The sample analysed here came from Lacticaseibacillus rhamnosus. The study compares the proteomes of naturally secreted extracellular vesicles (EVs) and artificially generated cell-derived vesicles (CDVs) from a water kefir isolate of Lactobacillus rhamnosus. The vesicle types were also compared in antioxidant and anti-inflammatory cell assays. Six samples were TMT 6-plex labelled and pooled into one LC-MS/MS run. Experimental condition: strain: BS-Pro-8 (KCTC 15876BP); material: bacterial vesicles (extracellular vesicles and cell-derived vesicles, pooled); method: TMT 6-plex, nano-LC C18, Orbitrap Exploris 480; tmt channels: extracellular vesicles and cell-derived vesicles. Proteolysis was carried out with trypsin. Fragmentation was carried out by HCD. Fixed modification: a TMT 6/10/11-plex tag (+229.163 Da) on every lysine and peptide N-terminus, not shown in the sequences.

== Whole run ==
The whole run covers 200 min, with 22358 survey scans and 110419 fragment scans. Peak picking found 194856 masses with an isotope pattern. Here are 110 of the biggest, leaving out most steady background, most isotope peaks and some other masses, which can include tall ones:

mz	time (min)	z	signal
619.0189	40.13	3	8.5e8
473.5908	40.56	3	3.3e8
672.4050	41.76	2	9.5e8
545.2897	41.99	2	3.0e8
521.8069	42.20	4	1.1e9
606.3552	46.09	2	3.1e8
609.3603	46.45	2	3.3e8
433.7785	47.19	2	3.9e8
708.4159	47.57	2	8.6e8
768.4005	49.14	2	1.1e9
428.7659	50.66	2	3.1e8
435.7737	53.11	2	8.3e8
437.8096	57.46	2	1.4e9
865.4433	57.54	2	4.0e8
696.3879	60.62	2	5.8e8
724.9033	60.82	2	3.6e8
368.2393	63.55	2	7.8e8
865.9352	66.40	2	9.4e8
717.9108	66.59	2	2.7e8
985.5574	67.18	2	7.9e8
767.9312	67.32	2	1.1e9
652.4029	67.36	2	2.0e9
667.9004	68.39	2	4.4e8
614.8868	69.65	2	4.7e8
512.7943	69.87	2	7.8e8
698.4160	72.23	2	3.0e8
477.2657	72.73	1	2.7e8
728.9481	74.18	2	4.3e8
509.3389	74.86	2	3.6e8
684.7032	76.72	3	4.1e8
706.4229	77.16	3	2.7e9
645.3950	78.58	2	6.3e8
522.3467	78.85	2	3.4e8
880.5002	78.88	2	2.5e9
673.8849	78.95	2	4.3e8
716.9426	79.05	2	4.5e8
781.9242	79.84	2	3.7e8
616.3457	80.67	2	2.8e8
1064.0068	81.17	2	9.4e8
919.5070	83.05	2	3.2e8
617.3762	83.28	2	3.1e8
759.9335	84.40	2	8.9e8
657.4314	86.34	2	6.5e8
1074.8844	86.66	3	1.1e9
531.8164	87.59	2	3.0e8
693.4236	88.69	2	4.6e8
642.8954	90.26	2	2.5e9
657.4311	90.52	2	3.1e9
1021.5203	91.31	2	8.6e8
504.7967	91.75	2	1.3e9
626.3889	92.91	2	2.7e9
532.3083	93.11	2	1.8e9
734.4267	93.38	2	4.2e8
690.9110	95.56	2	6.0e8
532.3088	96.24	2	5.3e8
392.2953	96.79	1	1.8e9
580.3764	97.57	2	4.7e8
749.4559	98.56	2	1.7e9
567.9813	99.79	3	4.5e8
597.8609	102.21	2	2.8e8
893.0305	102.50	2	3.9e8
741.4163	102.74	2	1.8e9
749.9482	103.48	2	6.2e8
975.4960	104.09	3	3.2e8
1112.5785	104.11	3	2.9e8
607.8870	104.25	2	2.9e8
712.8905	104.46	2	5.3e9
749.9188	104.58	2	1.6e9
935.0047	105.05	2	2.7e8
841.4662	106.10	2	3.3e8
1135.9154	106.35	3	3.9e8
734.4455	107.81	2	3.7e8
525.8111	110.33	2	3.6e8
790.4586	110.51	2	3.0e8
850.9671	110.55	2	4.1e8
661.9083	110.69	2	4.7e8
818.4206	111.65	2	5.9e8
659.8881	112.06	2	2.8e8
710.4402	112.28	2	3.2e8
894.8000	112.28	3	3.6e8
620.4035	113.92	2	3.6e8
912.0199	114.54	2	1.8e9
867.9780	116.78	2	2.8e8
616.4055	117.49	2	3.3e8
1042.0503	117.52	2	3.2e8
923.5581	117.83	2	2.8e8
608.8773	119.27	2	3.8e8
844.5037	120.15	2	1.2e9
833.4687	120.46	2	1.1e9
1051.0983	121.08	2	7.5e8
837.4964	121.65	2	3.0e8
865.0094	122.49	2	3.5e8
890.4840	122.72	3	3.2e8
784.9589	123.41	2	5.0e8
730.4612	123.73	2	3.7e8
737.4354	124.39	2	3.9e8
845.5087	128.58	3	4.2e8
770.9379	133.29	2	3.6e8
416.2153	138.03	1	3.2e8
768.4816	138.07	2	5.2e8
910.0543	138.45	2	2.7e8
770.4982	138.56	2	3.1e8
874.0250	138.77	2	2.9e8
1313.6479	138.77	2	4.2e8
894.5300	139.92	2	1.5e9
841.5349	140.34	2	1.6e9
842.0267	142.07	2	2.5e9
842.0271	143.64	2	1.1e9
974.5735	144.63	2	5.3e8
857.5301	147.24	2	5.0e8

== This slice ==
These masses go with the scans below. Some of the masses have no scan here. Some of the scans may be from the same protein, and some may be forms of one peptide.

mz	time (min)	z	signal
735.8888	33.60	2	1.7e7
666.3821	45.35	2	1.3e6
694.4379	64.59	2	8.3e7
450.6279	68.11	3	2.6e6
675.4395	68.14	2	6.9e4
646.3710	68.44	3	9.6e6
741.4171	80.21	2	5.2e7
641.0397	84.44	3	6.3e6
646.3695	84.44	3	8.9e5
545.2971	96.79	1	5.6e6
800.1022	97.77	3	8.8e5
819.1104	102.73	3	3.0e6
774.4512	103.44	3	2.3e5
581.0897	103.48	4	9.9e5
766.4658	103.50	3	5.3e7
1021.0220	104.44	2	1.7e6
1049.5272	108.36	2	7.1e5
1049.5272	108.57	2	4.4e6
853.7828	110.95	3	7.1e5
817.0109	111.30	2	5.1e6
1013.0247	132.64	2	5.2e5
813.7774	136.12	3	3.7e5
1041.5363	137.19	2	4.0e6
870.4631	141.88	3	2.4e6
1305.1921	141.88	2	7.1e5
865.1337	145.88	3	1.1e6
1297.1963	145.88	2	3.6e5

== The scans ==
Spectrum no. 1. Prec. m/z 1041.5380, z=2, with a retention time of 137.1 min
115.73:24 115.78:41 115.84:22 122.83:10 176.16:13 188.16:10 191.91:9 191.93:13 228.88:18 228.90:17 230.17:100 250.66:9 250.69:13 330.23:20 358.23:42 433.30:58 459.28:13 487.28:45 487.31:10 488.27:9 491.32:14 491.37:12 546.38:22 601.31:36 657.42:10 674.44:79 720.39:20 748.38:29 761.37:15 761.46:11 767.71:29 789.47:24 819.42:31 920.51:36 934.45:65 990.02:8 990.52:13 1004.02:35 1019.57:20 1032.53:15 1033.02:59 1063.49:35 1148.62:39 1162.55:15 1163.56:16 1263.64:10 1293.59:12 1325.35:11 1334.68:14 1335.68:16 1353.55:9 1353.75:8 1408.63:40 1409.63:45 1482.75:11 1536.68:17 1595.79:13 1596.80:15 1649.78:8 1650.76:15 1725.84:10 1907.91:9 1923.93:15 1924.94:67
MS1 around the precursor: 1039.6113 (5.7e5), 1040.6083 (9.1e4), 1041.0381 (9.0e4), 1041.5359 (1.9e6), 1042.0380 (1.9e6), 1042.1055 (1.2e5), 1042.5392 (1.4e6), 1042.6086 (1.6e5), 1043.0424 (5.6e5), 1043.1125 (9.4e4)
Fragment assignments:
* 230.17 = tag ion
* 330.23 = a1
* 358.23 = b1
* 433.30 = y2
* 459.28 = a2
* 487.28 = b2
* 546.38 = y3
* 601.31 = b3
* 657.42 = y4-NH3
* 674.44 = y4
* 720.39 = a4
* 748.38 = b4
* 789.47 = y5
* 819.42 = b5
* 920.51 = y6
* 934.45 = b6
* 1004.02 = b13²⁺
* 1019.57 = y7
* 1032.53 = precursor-H2O²⁺
* 1033.02 = precursor-NH3²⁺
* 1063.49 = b7
* 1148.62 = y8
* 1162.55 = b8
* 1163.56 = b8 M+1
* 1263.64 = y9
* 1293.59 = b9
* 1334.68 = y10
* 1335.68 = y10 M+1
* 1408.63 = b10
* 1409.63 = b10 M+1
* 1536.68 = b11
* 1595.79 = y12
* 1596.80 = y12 M+1
* 1649.78 = b12
What it could be:
- QENFADEVMDQIKG (0.99)
From: Elongation factor Ts (tsf, A0A2A5L7B6)

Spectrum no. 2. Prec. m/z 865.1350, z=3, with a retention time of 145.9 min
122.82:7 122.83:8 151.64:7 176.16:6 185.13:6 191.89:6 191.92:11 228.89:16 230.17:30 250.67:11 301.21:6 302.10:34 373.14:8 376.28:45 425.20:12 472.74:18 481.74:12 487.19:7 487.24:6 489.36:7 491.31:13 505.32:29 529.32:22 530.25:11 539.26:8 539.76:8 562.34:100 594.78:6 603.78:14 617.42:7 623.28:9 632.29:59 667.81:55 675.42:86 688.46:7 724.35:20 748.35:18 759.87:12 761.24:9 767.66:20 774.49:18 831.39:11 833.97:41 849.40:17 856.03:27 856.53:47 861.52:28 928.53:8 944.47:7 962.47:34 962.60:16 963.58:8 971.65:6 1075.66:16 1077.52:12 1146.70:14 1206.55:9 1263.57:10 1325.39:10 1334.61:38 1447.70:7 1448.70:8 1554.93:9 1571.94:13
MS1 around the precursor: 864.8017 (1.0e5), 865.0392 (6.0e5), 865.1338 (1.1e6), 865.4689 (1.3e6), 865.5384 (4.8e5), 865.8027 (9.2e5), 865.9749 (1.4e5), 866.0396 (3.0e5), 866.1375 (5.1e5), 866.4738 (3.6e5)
Fragment assignments:
* 185.13 = int. AI
* 230.17 = tag ion
* 302.10 = int. DEG
* 373.14 = int. DEGA
* 376.28 = y1
* 505.32 = y2
* 562.34 = y3
* 675.42 = y4
* 748.35 = b5
* 774.49 = y5
* 831.39 = b6-H2O
* 849.40 = b6
* 861.52 = y6
* 944.47 = b7-H2O
* 1075.66 = y8
* 1077.52 = b8
* 1146.70 = y9
* 1206.55 = b9
* 1263.57 = b10
* 1334.61 = b11
* 1447.70 = b12
* 1448.70 = b12 M+1
What it could be:
- MSDGQTIDEGAIALTSVIGEK (0.99)
From: Elongation factor Ts (tsf, A0A2A5L7B6)

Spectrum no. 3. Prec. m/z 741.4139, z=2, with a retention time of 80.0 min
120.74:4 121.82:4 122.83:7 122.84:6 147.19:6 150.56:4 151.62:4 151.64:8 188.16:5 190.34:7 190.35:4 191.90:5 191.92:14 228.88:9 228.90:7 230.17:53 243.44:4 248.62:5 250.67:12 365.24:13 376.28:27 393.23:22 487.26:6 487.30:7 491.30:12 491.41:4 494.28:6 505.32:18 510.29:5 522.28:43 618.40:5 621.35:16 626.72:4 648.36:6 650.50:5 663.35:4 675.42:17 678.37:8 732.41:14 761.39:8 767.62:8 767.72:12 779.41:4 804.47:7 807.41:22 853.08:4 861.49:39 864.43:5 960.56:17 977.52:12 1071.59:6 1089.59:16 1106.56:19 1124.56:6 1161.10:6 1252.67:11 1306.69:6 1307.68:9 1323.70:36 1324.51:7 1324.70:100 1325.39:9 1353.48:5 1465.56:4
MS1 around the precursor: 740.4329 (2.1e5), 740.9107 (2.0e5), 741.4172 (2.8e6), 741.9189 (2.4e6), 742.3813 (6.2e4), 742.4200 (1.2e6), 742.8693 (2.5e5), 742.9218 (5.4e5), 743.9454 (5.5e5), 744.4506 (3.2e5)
Fragment assignments:
* 230.17 = tag ion
* 365.24 = a1
* 376.28 = y1
* 393.23 = b1
* 494.28 = a2
* 505.32 = y2
* 522.28 = b2
* 618.40 = y3
* 621.35 = b3
* 675.42 = y4
* 678.37 = b4
* 732.41 = precursor-H2O²⁺
* 779.41 = a5
* 804.47 = y5
* 807.41 = b5
* 861.49 = y6
* 864.43 = b6
* 960.56 = y7
* 977.52 = b7
* 1071.59 = y8-H2O
* 1089.59 = y8
* 1106.56 = b8
What it could be:
- YEVGEGIEK (0.99)
From: Elongation factor Ts (tsf, A0A2A5L7B6)

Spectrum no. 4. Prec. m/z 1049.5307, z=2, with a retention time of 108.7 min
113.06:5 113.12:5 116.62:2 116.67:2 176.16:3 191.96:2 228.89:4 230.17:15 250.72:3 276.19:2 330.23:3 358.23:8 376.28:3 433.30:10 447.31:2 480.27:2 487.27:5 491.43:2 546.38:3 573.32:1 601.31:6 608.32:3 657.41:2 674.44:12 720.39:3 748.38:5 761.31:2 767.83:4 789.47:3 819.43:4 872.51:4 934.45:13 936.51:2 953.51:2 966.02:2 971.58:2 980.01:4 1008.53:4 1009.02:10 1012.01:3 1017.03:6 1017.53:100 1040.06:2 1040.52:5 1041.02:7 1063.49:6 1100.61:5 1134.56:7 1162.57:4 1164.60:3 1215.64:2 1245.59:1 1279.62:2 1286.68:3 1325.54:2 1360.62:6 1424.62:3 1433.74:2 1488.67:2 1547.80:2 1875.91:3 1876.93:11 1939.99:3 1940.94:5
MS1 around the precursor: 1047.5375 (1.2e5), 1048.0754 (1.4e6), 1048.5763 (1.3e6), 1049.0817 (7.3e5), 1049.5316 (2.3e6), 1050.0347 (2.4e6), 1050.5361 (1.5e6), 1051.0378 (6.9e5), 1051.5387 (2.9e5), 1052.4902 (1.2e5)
Against scan 1, this peptide measures about 15.99 Da heavier. The peaks in common include that scan's b5, b6, b7, b8, y2, y3, y4 and y5. Moved by the same mass, divided by the ion's charge: that scan's b10 to 1424.62, b13²⁺ to 1012.01, y6 to 936.51, y8 to 1164.60.
Fragment assignments:
* 230.17 = tag ion
* 330.23 = a1
* 358.23 = b1
* 433.30 = y2
* 487.27 = b2
* 546.38 = y3
* 573.32 = a3
* 601.31 = b3
* 657.41 = y4-NH3
* 674.44 = y4
* 720.39 = a4
* 748.38 = b4
* 789.47 = y5
* 819.43 = b5
* 872.51 = y6-CH4SO
* 934.45 = b6
* 936.51 = y6
* 971.58 = y7-CH4SO
* 1012.01 = b13²⁺
* 1017.53 = precursor-CH4SO²⁺
* 1040.52 = precursor-H2O²⁺
* 1041.02 = precursor-NH3²⁺
* 1063.49 = b7
* 1100.61 = y8-CH4SO
* 1134.56 = a8
* 1162.57 = b8
* 1164.60 = y8
* 1215.64 = y9-CH4SO
* 1245.59 = b9-CH4SO
* 1286.68 = y10-CH4SO
* 1360.62 = b10-CH4SO
* 1424.62 = b10
* 1433.74 = y11-CH4SO
* 1547.80 = y12-CH4SO
What it could be:
- QENFADEVM(+15.99)DQIKG (0.99)
From: Elongation factor Ts (tsf, A0A2A5L7B6)

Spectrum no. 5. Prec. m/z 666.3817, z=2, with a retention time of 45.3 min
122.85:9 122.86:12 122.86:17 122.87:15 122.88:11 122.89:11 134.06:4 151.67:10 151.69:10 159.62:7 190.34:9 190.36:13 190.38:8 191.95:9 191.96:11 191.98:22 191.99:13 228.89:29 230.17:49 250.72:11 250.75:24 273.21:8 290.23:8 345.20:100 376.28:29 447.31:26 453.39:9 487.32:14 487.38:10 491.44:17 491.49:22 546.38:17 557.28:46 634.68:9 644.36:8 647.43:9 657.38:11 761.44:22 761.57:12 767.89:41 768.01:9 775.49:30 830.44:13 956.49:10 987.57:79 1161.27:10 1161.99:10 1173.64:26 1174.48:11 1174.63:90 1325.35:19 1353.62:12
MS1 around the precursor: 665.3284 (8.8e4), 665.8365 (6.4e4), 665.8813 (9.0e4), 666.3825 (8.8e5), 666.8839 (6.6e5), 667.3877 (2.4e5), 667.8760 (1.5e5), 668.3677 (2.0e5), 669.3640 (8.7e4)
Fragment assignments:
* 230.17 = tag ion
* 345.20 = b1
* 376.28 = y1
* 447.31 = y2
* 546.38 = y3
* 557.28 = b3
* 647.43 = y4
* 657.38 = precursor-H2O²⁺
* 775.49 = y5
* 956.49 = b7
* 987.57 = y7
What it could be:
- DPDQTVAK (0.95)
From: Elongation factor Ts (tsf, A0A2A5L7B6)

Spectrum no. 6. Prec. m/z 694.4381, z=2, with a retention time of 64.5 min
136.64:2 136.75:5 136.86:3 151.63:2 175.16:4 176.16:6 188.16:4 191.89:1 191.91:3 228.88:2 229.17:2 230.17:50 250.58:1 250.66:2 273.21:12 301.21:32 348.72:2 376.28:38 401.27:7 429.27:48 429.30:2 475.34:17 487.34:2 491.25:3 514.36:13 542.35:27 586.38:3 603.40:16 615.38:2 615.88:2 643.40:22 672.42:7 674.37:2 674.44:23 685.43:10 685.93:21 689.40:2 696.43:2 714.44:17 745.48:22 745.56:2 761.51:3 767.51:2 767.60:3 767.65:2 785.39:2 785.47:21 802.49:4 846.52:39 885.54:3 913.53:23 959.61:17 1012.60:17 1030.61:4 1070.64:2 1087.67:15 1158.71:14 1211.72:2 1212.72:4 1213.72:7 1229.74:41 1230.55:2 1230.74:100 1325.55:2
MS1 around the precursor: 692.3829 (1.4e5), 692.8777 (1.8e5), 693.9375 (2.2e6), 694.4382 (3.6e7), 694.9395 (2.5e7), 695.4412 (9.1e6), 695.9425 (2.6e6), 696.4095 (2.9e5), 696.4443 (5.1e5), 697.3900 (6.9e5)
Fragment assignments:
* 230.17 = tag ion
* 273.21 = a1
* 301.21 = b1
* 376.28 = y1
* 401.27 = a2
* 429.27 = b2
* 475.34 = y2
* 514.36 = a3
* 542.35 = b3
* 586.38 = y3-NH3
* 603.40 = y3
* 643.40 = b4
* 674.44 = y4
* 685.43 = precursor-H2O²⁺
* 685.93 = precursor-NH3²⁺
* 696.43 = b5-H2O
* 714.44 = b5
* 745.48 = y5
* 785.47 = b6
* 846.52 = y6
* 885.54 = a7
* 913.53 = b7
* 959.61 = y7
* 1012.60 = b8
* 1070.64 = y8-NH3
* 1087.67 = y8
What it could be:
- AQITAAQVK (0.99)
From: Elongation factor Ts (tsf, A0A2A5L7B6)

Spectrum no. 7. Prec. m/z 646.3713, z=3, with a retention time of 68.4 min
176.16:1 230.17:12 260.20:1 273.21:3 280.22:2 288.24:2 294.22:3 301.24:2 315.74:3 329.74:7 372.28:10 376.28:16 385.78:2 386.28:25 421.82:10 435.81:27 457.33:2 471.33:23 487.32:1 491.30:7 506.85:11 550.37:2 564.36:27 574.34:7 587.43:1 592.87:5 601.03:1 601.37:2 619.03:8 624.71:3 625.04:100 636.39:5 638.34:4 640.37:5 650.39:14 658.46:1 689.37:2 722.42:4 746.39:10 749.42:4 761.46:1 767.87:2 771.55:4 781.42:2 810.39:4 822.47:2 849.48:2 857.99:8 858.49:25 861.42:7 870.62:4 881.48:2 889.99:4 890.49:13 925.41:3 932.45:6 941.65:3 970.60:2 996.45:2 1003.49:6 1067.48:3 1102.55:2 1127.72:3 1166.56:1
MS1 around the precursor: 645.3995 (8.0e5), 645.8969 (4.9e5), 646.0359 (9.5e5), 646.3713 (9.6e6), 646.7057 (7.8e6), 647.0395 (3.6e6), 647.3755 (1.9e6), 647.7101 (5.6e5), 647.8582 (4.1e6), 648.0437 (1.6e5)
Fragment assignments:
* 230.17 = tag ion
* 294.22 = b1²⁺
* 329.74 = b2²⁺
* 376.28 = y1
* 386.28 = b3²⁺
* 435.81 = b4²⁺
* 471.33 = b5²⁺
* 491.30 = y2
* 506.85 = b6²⁺
* 564.36 = b7²⁺
* 574.34 = y3-CH4SO
* 587.43 = b1
* 592.87 = b8²⁺
* 625.04 = precursor-CH4SO³⁺
* 638.34 = y3
* 640.37 = precursor-H2O³⁺
* 650.39 = b9²⁺
* 658.46 = b2
* 689.37 = y4-CH4SO
* 746.39 = y5-CH4SO
* 771.55 = b3
* 781.42 = b11²⁺
* 810.39 = y5
* 861.42 = y6-CH4SO
* 870.62 = b4
* 925.41 = y6
* 932.45 = y7-CH4SO
* 941.65 = b5
* 996.45 = y7
* 1003.49 = y8-CH4SO
* 1067.48 = y8
* 1102.55 = y9-CH4SO
* 1127.72 = b7
* 1166.56 = y9
What it could be:
- KALVAADGDM(+15.99)DK (0.99)
From: Elongation factor Ts (tsf, A0A2A5L7B6)

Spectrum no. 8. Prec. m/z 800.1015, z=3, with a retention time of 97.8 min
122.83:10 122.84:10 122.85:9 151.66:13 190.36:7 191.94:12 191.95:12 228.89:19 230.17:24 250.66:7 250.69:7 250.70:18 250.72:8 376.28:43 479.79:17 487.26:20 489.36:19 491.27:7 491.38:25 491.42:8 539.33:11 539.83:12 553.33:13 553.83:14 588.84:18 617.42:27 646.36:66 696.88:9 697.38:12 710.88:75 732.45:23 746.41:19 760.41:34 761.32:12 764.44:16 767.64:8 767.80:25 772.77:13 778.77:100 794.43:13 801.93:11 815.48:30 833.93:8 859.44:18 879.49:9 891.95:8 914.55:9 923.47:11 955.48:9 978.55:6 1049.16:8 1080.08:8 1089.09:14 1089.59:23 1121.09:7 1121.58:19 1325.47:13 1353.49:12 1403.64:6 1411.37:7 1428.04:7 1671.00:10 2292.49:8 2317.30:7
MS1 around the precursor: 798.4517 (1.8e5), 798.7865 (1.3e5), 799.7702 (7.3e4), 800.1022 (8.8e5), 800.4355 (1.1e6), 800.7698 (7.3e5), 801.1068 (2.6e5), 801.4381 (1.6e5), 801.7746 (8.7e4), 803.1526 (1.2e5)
Fragment assignments:
* 230.17 = tag ion
* 376.28 = y1
* 479.79 = b4²⁺
* 489.36 = y2
* 553.33 = b5²⁺
* 553.83 = b5²⁺ M+1
* 588.84 = b6²⁺
* 617.42 = y3
* 646.36 = b7²⁺
* 710.88 = b8²⁺
* 732.45 = y4
* 760.41 = b9²⁺
* 778.77 = precursor-CH4SO³⁺
* 794.43 = precursor-NH3³⁺
* 815.48 = y5-CH4SO
* 833.93 = b10²⁺
* 879.49 = y5
* 914.55 = y6-CH4SO
* 955.48 = b12²⁺
* 978.55 = y6
* 1089.59 = y7-H2O
What it could be:
- KQENFADEVM(+15.99)DQIK (0.99)
From: Elongation factor Ts (tsf, A0A2A5L7B6)

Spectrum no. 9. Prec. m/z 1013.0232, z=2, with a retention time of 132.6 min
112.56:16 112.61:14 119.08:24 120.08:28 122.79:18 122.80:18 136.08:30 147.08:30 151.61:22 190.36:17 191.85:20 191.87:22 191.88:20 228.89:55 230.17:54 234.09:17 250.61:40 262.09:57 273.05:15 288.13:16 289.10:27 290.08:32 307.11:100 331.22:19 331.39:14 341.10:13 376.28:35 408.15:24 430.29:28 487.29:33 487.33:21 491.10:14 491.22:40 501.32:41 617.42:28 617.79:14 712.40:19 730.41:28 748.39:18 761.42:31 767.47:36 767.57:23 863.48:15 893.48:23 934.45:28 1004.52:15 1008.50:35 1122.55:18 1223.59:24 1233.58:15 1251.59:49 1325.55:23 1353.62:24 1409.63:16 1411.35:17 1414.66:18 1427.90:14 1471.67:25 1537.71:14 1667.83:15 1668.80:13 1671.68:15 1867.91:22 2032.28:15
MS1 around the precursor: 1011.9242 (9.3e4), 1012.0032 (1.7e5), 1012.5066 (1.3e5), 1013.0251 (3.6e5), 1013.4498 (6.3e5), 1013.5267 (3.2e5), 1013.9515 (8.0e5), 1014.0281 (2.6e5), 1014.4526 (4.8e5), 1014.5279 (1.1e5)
Relative to scan 1, the neutral mass is about 57.03 Da lighter. Recurring here: that scan's b4 and b6. Shifted by that mass: that scan's y2 to 376.28 (y1 here), y4 to 617.42 (y3 here), y6 to 863.48 (y5 here).
Fragment assignments:
* 120.08 = Imm-F
* 230.17 = tag ion
* 376.28 = y1
* 617.42 = y3
* 748.39 = b4
* 863.48 = y5
* 934.45 = b6
* 1004.52 = precursor-NH3²⁺
* 1667.83 = y12
What it could be:
- QENFADEVMDQIK (0.90)
From: Elongation factor Ts (tsf, A0A2A5L7B6)

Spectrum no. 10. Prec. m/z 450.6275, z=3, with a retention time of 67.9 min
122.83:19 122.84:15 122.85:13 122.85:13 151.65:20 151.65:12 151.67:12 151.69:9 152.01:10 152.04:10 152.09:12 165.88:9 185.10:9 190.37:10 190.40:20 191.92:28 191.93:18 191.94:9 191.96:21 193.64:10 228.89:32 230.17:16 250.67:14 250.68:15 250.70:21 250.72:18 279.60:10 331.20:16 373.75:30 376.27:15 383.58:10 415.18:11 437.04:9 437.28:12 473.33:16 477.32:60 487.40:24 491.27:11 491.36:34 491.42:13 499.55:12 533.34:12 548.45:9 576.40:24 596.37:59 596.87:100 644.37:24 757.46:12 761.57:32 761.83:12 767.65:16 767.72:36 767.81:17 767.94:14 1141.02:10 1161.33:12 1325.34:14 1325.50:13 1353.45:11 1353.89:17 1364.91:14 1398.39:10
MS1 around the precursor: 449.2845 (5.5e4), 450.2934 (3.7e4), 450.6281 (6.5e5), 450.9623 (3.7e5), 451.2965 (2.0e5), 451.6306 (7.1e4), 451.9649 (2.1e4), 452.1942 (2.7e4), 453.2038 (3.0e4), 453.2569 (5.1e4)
Fragment assignments:
* 193.64 = b1²⁺
* 230.17 = tag ion
* 331.20 = b3²⁺
* 376.27 = y1
* 437.28 = b5²⁺
* 477.32 = y2
* 533.34 = b2
* 576.40 = y3
* 644.37 = b3-NH3
* 757.46 = b4-NH3
What it could be:
- RFQIVTK (0.90)
From: Elongation factor Ts (tsf, A0A2A5L7B6)

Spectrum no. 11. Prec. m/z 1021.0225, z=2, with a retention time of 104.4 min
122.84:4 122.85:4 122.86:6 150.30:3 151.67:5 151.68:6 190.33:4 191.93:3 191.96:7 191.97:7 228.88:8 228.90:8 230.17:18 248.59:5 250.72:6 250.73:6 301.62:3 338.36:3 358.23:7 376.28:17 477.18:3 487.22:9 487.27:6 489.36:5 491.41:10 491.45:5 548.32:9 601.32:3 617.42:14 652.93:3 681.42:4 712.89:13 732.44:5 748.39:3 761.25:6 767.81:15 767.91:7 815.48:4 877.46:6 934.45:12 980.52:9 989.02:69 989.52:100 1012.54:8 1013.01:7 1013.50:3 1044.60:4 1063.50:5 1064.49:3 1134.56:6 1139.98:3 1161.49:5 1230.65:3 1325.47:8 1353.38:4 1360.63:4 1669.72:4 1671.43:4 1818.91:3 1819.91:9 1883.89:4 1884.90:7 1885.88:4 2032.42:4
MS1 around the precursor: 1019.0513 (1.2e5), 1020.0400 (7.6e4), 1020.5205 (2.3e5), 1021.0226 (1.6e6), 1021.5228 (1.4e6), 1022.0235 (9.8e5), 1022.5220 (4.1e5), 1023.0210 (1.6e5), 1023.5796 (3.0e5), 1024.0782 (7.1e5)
Relative to scan 9, the neutral mass is about 16.00 Da heavier. Recurring here: scan 9's b4, b6, y1 and y3.
Fragment assignments:
* 230.17 = tag ion
* 358.23 = b1
* 376.28 = y1
* 487.27 = b2
* 489.36 = y2
* 601.32 = b3
* 617.42 = y3
* 732.44 = y4
* 748.39 = b4
* 815.48 = y5-CH4SO
* 934.45 = b6
* 989.02 = precursor-CH4SO²⁺
* 989.52 = precursor-CH4SO²⁺ M+1
* 1063.50 = b7
* 1360.63 = b10-CH4SO
What it could be:
- QENFADEVM(+15.99)DQIK (0.90)
From: Elongation factor Ts (tsf, A0A2A5L7B6)

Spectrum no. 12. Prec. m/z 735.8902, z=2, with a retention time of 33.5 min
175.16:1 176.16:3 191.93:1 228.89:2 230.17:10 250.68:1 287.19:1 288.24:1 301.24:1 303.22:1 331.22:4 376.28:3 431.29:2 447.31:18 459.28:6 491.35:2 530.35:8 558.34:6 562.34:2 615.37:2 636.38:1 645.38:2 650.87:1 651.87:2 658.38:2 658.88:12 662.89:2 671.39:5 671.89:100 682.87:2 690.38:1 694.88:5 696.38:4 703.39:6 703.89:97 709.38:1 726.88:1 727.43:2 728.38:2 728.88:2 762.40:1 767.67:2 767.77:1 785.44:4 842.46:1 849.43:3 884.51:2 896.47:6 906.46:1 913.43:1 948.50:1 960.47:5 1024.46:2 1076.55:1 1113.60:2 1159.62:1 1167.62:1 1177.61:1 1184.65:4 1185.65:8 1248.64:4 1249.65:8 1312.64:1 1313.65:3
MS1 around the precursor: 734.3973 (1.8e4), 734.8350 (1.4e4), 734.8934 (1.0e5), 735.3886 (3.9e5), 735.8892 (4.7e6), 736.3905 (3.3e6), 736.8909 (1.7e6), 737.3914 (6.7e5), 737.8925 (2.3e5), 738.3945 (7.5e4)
Fragment assignments:
* 230.17 = tag ion
* 303.22 = a1
* 331.22 = b1
* 376.28 = y1
* 447.31 = y2
* 459.28 = b2
* 530.35 = a3
* 558.34 = b3
* 562.34 = y3
* 615.37 = b4
* 645.38 = y4-CH4SO
* 703.89 = precursor-CH4SO²⁺
* 709.38 = y4
* 726.88 = precursor-H2O²⁺
* 762.40 = b5
* 849.43 = y6-CH4SO
* 913.43 = y6
* 948.50 = y7-CH4SO
* 960.47 = b7-CH4SO
* 1024.46 = b7
* 1076.55 = y8-CH4SO
What it could be:
- TQVGM(+15.99)M(+15.99)DAK (0.90)
From: Elongation factor Ts (tsf, A0A2A5L7B6)

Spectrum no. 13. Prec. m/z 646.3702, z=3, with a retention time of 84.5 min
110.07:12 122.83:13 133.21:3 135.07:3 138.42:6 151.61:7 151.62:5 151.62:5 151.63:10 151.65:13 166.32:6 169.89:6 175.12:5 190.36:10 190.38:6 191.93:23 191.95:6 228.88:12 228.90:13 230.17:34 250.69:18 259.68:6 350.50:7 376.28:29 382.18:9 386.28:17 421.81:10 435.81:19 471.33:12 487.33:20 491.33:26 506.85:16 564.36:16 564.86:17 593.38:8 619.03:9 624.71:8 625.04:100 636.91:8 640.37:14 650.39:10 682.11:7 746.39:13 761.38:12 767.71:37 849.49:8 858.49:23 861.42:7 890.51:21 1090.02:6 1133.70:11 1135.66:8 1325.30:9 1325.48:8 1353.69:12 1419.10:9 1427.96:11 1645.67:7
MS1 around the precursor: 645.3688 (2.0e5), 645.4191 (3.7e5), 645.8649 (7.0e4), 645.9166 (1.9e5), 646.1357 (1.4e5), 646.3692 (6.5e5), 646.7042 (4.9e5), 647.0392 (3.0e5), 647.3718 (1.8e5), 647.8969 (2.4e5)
Same precursor as scan 7, but 16 min later. Recurring here: scan 7's b3²⁺, b4²⁺, b5²⁺, b6²⁺, b7²⁺, b9²⁺ and y1.
Fragment assignments:
* 230.17 = tag ion
* 376.28 = y1
* 386.28 = b3²⁺
* 435.81 = b4²⁺
* 471.33 = b5²⁺
* 506.85 = b6²⁺
* 564.36 = b7²⁺
* 564.86 = b7²⁺ M+1
* 625.04 = precursor-CH4SO³⁺
* 640.37 = precursor-H2O³⁺
* 650.39 = b9²⁺
* 746.39 = y5-CH4SO
* 861.42 = y6-CH4SO
What it could be:
- KALVAADGDM(+15.99)DK (0.99)
From: Elongation factor Ts (tsf, A0A2A5L7B6)

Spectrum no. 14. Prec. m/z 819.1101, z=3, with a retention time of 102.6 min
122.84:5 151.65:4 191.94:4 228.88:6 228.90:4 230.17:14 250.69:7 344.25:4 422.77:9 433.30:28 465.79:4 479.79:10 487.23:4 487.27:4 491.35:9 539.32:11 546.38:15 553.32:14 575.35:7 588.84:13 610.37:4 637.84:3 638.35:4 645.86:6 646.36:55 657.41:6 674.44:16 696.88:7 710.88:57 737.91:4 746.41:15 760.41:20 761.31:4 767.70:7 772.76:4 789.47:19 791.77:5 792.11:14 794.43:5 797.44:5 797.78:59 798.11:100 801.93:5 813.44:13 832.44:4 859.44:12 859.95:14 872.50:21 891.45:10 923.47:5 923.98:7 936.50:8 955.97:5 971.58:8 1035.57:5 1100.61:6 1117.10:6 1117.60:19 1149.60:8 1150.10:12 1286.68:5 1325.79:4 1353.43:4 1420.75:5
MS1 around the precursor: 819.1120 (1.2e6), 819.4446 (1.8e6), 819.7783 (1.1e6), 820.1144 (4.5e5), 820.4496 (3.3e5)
Compared with scan 8, this peptide measures about 57.03 Da heavier. Shared peaks include that scan's b4²⁺, b5²⁺, b6²⁺, b7²⁺, b8²⁺ and b9²⁺. Moved by the same mass: that scan's y1 to 433.30 (y2 here), y2 to 546.38 (y3 here), y3 to 674.44 (y4 here), y4 to 789.47 (y5 here), y5 to 936.50 (y6 here).
Fragment assignments:
* 230.17 = tag ion
* 422.77 = b3²⁺
* 433.30 = y2
* 479.79 = b4²⁺
* 546.38 = y3
* 553.32 = b5²⁺
* 588.84 = b6²⁺
* 637.84 = b7-NH3²⁺
* 638.35 = b7-NH3²⁺ M+1
* 646.36 = b7²⁺
* 657.41 = y4-NH3
* 674.44 = y4
* 710.88 = b8²⁺
* 760.41 = b9²⁺
* 789.47 = y5
* 797.78 = precursor-CH4SO³⁺
* 798.11 = precursor-CH4SO³⁺ M+1
* 813.44 = precursor-NH3³⁺
* 872.50 = y6-CH4SO
* 891.45 = b11²⁺
* 936.50 = y6
* 971.58 = y7-CH4SO
* 1035.57 = y7
* 1100.61 = y8-CH4SO
* 1286.68 = y10-CH4SO
* 1420.75 = b8
What it could be:
- KQENFADEVM(+15.99)DQIKG (0.99)
From: Elongation factor Ts (tsf, A0A2A5L7B6)

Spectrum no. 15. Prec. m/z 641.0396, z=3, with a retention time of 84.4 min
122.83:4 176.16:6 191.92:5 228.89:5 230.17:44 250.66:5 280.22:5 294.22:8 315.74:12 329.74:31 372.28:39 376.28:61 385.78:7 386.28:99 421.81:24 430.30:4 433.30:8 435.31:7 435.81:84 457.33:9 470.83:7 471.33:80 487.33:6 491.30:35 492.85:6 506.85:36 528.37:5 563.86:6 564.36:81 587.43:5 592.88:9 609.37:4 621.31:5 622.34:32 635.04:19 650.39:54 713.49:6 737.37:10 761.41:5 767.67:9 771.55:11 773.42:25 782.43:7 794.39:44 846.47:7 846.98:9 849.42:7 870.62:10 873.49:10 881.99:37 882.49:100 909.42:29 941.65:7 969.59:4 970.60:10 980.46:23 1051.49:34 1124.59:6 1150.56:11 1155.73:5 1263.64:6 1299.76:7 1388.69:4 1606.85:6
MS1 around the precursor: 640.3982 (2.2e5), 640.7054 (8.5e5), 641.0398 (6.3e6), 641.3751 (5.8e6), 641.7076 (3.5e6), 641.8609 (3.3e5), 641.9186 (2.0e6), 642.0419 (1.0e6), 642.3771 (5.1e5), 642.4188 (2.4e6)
Compared with scan 13, this peptide measures about 15.99 Da lighter. Recurring here: scan 13's b3²⁺, b4²⁺, b5²⁺, b6²⁺, b7²⁺, b9²⁺ and y1.
Fragment assignments:
* 230.17 = tag ion
* 294.22 = b1²⁺
* 329.74 = b2²⁺
* 376.28 = y1
* 386.28 = b3²⁺
* 435.81 = b4²⁺
* 471.33 = b5²⁺
* 491.30 = y2
* 506.85 = b6²⁺
* 564.36 = b7²⁺
* 587.43 = b1
* 592.88 = b8²⁺
* 622.34 = y3
* 635.04 = precursor-H2O³⁺
* 650.39 = b9²⁺
* 737.37 = y4
* 771.55 = b3
* 773.42 = b11²⁺
* 794.39 = y5
* 870.62 = b4
* 909.42 = y6
* 941.65 = b5
* 980.46 = y7
* 1051.49 = y8
* 1150.56 = y9
* 1263.64 = y10
* 1299.76 = b9
What it could be:
- KALVAADGDMDK (0.99)
From: Elongation factor Ts (tsf, A0A2A5L7B6)

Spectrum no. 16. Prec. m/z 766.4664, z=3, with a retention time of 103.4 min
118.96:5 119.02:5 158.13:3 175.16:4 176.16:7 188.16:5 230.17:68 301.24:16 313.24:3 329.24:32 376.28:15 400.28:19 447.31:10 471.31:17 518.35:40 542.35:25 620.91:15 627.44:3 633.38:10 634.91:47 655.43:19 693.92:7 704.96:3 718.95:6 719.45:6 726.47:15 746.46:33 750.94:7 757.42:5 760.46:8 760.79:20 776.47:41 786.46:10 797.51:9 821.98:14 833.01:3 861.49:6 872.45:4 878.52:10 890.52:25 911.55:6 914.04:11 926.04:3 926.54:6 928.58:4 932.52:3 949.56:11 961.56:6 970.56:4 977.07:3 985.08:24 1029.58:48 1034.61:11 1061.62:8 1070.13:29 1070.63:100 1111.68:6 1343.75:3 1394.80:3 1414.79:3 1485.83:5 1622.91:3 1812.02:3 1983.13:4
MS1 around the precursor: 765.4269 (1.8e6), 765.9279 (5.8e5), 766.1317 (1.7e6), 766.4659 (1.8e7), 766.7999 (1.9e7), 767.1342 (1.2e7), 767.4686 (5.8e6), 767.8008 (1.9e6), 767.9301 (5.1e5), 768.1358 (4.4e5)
Fragment assignments:
* 230.17 = tag ion
* 301.24 = a1
* 329.24 = b1
* 376.28 = y1
* 400.28 = b2
* 447.31 = y2
* 471.31 = b3
* 518.35 = y3
* 542.35 = b4
* 627.44 = a5
* 633.38 = y4
* 634.91 = b9²⁺
* 655.43 = b5
* 693.92 = y9²⁺
* 718.95 = b11²⁺
* 719.45 = b11²⁺ M+1
* 726.47 = b6
* 746.46 = y5
* 750.94 = y10²⁺
* 760.46 = precursor-H2O³⁺
* 760.79 = precursor-NH3³⁺
* 776.47 = b12²⁺
* 786.46 = y11²⁺
* 797.51 = b7
* 821.98 = y12²⁺
* 833.01 = b13²⁺
* 861.49 = y6
* 878.52 = y13²⁺
* 890.52 = b14²⁺
* 911.55 = b8
* 914.04 = y14²⁺
* 926.04 = b15²⁺
* 926.54 = b15²⁺ M+1
* 932.52 = y7
* 949.56 = y15²⁺
* 961.56 = b16²⁺
* 985.08 = y16²⁺
* 1029.58 = y8
What it could be:
- VAAAIAANKPADLDAAK (0.99)
From: Elongation factor Ts (tsf, A0A2A5L7B6)

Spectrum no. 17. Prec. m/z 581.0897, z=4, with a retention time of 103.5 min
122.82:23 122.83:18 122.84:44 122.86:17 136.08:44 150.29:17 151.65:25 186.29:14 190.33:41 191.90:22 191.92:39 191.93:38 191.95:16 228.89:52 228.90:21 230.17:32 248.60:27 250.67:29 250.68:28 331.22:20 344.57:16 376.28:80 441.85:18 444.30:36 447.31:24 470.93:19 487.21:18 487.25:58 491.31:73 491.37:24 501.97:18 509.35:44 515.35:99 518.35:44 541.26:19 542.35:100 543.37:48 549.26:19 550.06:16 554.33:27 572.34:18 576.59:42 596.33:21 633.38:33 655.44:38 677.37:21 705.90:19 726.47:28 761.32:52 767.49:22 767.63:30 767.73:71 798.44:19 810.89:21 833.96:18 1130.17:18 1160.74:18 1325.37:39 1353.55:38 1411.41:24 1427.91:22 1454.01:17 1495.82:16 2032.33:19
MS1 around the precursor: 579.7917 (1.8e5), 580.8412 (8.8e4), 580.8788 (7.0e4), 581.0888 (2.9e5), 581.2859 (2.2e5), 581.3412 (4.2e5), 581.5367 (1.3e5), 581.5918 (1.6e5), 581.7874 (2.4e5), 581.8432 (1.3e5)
Compared with scan 16, this peptide measures about 23.95 Da heavier. The peaks in common include scan 16's b4, b5, b6, y1, y2, y3 and y4. Shifted by that mass, divided by the ion's charge: scan 16's y9²⁺ to 705.90, y11²⁺ to 798.44, y12²⁺ to 833.96.
Fragment assignments:
* 230.17 = tag ion
* 376.28 = y1
* 447.31 = y2
* 470.93 = y9³⁺
* 518.35 = y3
* 542.35 = b4
* 576.59 = precursor-H2O⁴⁺
* 633.38 = y4
* 655.44 = b5
* 705.90 = y9²⁺
* 726.47 = b6
* 798.44 = y11²⁺
* 833.96 = y12²⁺
What it could be:
- VAAAIAANKPADLDAAK with an aluminium ion in place of three protons (+23.958 Da) (unlocalised) (0.90)
From: Elongation factor Ts (tsf, A0A2A5L7B6)

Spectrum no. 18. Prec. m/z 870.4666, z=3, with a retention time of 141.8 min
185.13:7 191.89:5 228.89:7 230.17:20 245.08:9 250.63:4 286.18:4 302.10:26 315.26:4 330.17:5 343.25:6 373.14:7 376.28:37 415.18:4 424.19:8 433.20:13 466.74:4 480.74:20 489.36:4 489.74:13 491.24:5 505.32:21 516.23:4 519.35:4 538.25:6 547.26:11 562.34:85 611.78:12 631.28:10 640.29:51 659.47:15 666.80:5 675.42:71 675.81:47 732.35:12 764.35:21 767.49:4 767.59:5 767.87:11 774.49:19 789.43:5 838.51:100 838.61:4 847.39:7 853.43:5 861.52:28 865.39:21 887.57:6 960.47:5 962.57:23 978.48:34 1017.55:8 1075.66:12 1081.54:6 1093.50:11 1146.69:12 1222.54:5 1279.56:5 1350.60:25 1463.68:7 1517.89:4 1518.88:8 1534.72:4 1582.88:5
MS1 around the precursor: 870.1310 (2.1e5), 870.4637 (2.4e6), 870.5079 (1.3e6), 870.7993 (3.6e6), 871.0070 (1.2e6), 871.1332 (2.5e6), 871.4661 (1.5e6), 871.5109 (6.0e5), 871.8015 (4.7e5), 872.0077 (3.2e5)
Against scan 2, the neutral mass is about 15.99 Da heavier. Shared peaks include scan 2's y1, y2, y3, y4, y5, y6, y8 and y9. Moved by the same mass: scan 2's b5 to 764.35, b6 to 865.39, b8 to 1093.50, b9 to 1222.54, b10 to 1279.56.
Fragment assignments:
* 185.13 = int. AI
* 230.17 = tag ion
* 245.08 = int. DE
* 286.18 = int. ALT
* 302.10 = int. DEG
* 330.17 = int. TID
* 373.14 = int. DEGA
* 376.28 = y1
* 415.18 = int. IDEG
* 505.32 = y2
* 562.34 = y3
* 675.42 = y4
* 764.35 = b5
* 774.49 = y5
* 847.39 = b6-H2O
* 861.52 = y6
* 865.39 = b6
* 960.47 = b7-H2O
* 962.57 = y7
* 978.48 = b7
* 1075.66 = y8
* 1093.50 = b8
* 1146.69 = y9
* 1222.54 = b9
* 1279.56 = b10
* 1350.60 = b11
* 1463.68 = b12
* 1534.72 = b13
What it could be:
- M(+15.99)SDGQTIDEGAIALTSVIGEK (0.99)
From: Elongation factor Ts (tsf, A0A2A5L7B6)

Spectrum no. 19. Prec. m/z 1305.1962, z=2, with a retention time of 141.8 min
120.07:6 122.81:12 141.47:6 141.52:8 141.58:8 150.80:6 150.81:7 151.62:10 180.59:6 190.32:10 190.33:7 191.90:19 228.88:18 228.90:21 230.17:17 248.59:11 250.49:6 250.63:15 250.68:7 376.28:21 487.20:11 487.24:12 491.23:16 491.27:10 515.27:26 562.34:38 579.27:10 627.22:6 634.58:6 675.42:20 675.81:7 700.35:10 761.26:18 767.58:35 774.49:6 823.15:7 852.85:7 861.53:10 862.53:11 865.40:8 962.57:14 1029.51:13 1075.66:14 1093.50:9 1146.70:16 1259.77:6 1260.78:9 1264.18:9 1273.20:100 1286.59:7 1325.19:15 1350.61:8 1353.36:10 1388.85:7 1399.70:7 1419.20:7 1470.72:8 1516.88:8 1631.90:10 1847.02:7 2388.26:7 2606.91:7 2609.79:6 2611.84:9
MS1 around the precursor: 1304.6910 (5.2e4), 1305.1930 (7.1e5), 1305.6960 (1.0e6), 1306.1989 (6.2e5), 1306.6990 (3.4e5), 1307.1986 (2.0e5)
The same neutral mass as scan 18, in a different charge state and at about the same time. The peaks in common include that scan's y1, y3, y4, y5, y6, y7, y8 and y9.
Fragment assignments:
* 230.17 = tag ion
* 376.28 = y1
* 515.27 = b3-CH4SO
* 562.34 = y3
* 579.27 = b3
* 675.42 = y4
* 700.35 = b5-CH4SO
* 774.49 = y5
* 861.53 = y6
* 865.40 = b6
* 962.57 = y7
* 1029.51 = b8-CH4SO
* 1075.66 = y8
* 1093.50 = b8
* 1146.70 = y9
* 1259.77 = y10
* 1260.78 = y10 M+1
* 1273.20 = precursor-CH4SO²⁺
* 1350.61 = b11
* 1399.70 = b12-CH4SO
* 1470.72 = b13-CH4SO
* 1516.88 = y13
* 1631.90 = y14
What it could be:
- M(+15.99)SDGQTIDEGAIALTSVIGEK (0.99)
From: Elongation factor Ts (tsf, A0A2A5L7B6)

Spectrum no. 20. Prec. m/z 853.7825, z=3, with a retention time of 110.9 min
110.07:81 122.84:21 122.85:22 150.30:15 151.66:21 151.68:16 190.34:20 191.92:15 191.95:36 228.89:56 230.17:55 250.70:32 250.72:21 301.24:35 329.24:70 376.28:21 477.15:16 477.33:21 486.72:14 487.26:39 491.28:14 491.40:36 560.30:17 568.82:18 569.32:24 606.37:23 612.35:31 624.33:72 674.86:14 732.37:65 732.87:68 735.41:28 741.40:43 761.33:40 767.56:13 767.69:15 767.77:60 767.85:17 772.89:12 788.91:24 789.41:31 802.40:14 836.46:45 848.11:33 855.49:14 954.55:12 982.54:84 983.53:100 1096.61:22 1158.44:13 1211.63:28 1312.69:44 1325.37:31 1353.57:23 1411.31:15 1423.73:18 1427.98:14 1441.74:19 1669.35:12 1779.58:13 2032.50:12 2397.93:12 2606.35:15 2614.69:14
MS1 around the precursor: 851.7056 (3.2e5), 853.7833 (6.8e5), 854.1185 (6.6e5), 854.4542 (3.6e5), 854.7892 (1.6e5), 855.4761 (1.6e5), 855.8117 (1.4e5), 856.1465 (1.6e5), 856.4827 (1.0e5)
Fragment assignments:
* 110.07 = Imm-H
* 230.17 = tag ion
* 301.24 = a1
* 329.24 = b1
* 376.28 = y1
* 477.33 = y2
* 560.30 = b8²⁺
* 606.37 = y3
* 612.35 = b4
* 624.33 = b9²⁺
* 674.86 = b10²⁺
* 732.37 = b11²⁺
* 732.87 = b11²⁺ M+1
* 735.41 = y4
* 741.40 = b5
* 788.91 = b12²⁺
* 789.41 = y11²⁺
* 836.46 = y5
* 848.11 = precursor-NH3³⁺
* 954.55 = a7
* 982.54 = b7
* 983.53 = y6
* 1096.61 = y7
* 1211.63 = y8
* 1312.69 = y9
* 1423.73 = y10-NH3
What it could be:
- VPADELQHQTDIFTEETK (0.99)
From: Elongation factor Ts (tsf, A0A2A5L7B6)

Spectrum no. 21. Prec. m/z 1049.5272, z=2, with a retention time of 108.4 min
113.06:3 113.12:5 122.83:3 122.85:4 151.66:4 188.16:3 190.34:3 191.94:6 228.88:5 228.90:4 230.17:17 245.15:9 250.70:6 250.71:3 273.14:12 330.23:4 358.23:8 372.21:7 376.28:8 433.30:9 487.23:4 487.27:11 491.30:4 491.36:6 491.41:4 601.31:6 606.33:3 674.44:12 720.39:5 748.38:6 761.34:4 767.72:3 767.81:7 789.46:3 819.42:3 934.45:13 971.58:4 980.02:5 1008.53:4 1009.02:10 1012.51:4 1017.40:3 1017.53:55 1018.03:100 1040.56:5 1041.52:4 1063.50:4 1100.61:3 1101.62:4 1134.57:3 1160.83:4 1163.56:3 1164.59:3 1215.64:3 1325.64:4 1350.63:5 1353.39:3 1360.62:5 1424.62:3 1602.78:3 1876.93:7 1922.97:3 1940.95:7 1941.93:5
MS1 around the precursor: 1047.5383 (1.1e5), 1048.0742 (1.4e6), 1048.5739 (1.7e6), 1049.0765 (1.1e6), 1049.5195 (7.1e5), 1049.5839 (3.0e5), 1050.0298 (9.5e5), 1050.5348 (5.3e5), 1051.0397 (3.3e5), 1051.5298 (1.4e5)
Same precursor as scan 4 and at about the same time. The peaks in common include scan 4's b5, b6, b7, b10, y2, y4, y5 and y8.
Fragment assignments:
* 230.17 = tag ion
* 330.23 = a1
* 358.23 = b1
* 433.30 = y2
* 487.27 = b2
* 601.31 = b3
* 674.44 = y4
* 720.39 = a4
* 748.38 = b4
* 789.46 = y5
* 819.42 = b5
* 934.45 = b6
* 1017.53 = precursor-CH4SO²⁺
* 1018.03 = precursor-CH4SO²⁺ M+1
* 1063.50 = b7
* 1100.61 = y8-CH4SO
* 1164.59 = y8
* 1215.64 = y9-CH4SO
* 1360.62 = b10-CH4SO
* 1424.62 = b10
What it could be:
- QENFADEVM(+15.99)DQIKG (0.99)
From: Elongation factor Ts (tsf, A0A2A5L7B6)

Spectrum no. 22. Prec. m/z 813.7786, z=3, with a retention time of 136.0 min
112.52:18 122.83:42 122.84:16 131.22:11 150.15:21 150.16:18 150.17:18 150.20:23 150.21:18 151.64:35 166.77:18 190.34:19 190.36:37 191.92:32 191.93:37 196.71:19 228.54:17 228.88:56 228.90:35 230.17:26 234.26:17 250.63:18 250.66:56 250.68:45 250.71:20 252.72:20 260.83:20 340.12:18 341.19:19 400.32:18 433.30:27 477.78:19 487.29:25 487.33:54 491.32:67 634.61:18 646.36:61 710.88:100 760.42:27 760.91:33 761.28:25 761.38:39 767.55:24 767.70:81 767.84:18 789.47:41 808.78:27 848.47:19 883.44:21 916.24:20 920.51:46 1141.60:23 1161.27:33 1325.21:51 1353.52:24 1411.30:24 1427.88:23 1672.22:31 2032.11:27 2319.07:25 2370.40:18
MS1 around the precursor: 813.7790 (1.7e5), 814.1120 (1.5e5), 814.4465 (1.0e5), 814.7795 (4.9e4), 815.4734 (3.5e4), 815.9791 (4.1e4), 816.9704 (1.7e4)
Relative to scan 14, the neutral mass is about 15.99 Da lighter. Shared peaks include that scan's b7²⁺, b8²⁺, b9²⁺, y2 and y5. Moved by the same mass, divided by the ion's charge: scan 14's b11²⁺ to 883.44, y6 to 920.51.
Fragment assignments:
* 230.17 = tag ion
* 433.30 = y2
* 646.36 = b7²⁺
* 710.88 = b8²⁺
* 760.42 = b9²⁺
* 760.91 = b9²⁺ M+1
* 789.47 = y5
* 883.44 = b11²⁺
* 920.51 = y6
What it could be:
- KQENFADEVMDQIKG (0.90)
From: Elongation factor Ts (tsf, A0A2A5L7B6)

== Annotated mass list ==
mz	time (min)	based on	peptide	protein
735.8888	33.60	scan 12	TQVGM(+15.99)M(+15.99)DAK	tsf
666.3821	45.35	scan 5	DPDQTVAK	tsf
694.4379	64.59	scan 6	AQITAAQVK	tsf
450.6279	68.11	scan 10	RFQIVTK	tsf
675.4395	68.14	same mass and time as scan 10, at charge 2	RFQIVTK	tsf
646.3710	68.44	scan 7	KALVAADGDM(+15.99)DK	tsf
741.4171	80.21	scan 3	YEVGEGIEK	tsf
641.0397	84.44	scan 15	KALVAADGDMDK	tsf
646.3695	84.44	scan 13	KALVAADGDM(+15.99)DK	tsf
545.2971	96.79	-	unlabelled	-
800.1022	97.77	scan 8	KQENFADEVM(+15.99)DQIK	tsf
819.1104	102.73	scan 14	KQENFADEVM(+15.99)DQIKG	tsf
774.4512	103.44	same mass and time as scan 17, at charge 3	VAAAIAANKPADLDAAK plus an aluminium ion in place of three protons (+23.958 Da), site not determined	tsf
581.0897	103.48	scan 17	VAAAIAANKPADLDAAK + an aluminium ion in place of three protons (+23.958 Da) (site open)	tsf
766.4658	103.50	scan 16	VAAAIAANKPADLDAAK	tsf
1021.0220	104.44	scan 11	QENFADEVM(+15.99)DQIK	tsf
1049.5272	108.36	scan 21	QENFADEVM(+15.99)DQIKG	tsf
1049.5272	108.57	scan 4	QENFADEVM(+15.99)DQIKG	tsf
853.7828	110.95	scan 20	VPADELQHQTDIFTEETK	tsf
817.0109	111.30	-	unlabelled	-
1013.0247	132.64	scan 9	QENFADEVMDQIK	tsf
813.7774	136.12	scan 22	KQENFADEVMDQIKG	tsf
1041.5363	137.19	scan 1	QENFADEVMDQIKG	tsf
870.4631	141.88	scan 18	M(+15.99)SDGQTIDEGAIALTSVIGEK	tsf
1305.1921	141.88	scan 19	M(+15.99)SDGQTIDEGAIALTSVIGEK	tsf
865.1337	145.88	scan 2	MSDGQTIDEGAIALTSVIGEK	tsf
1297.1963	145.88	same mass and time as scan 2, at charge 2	MSDGQTIDEGAIALTSVIGEK	tsf

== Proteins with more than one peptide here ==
- Scans 1, 2, 3, 4, 5, 6, 7, 8, 9, 10, 11, 12, 13, 14, 15, 16, 17, 18, 19, 20, 21 and 22: 13 peptides of Elongation factor Ts (tsf, A0A2A5L7B6). These scans cover residues 2-10, 16-36, 96-112, 116-136, 141-147, 197-214, 248-255 and 270-293 of its 293 residues.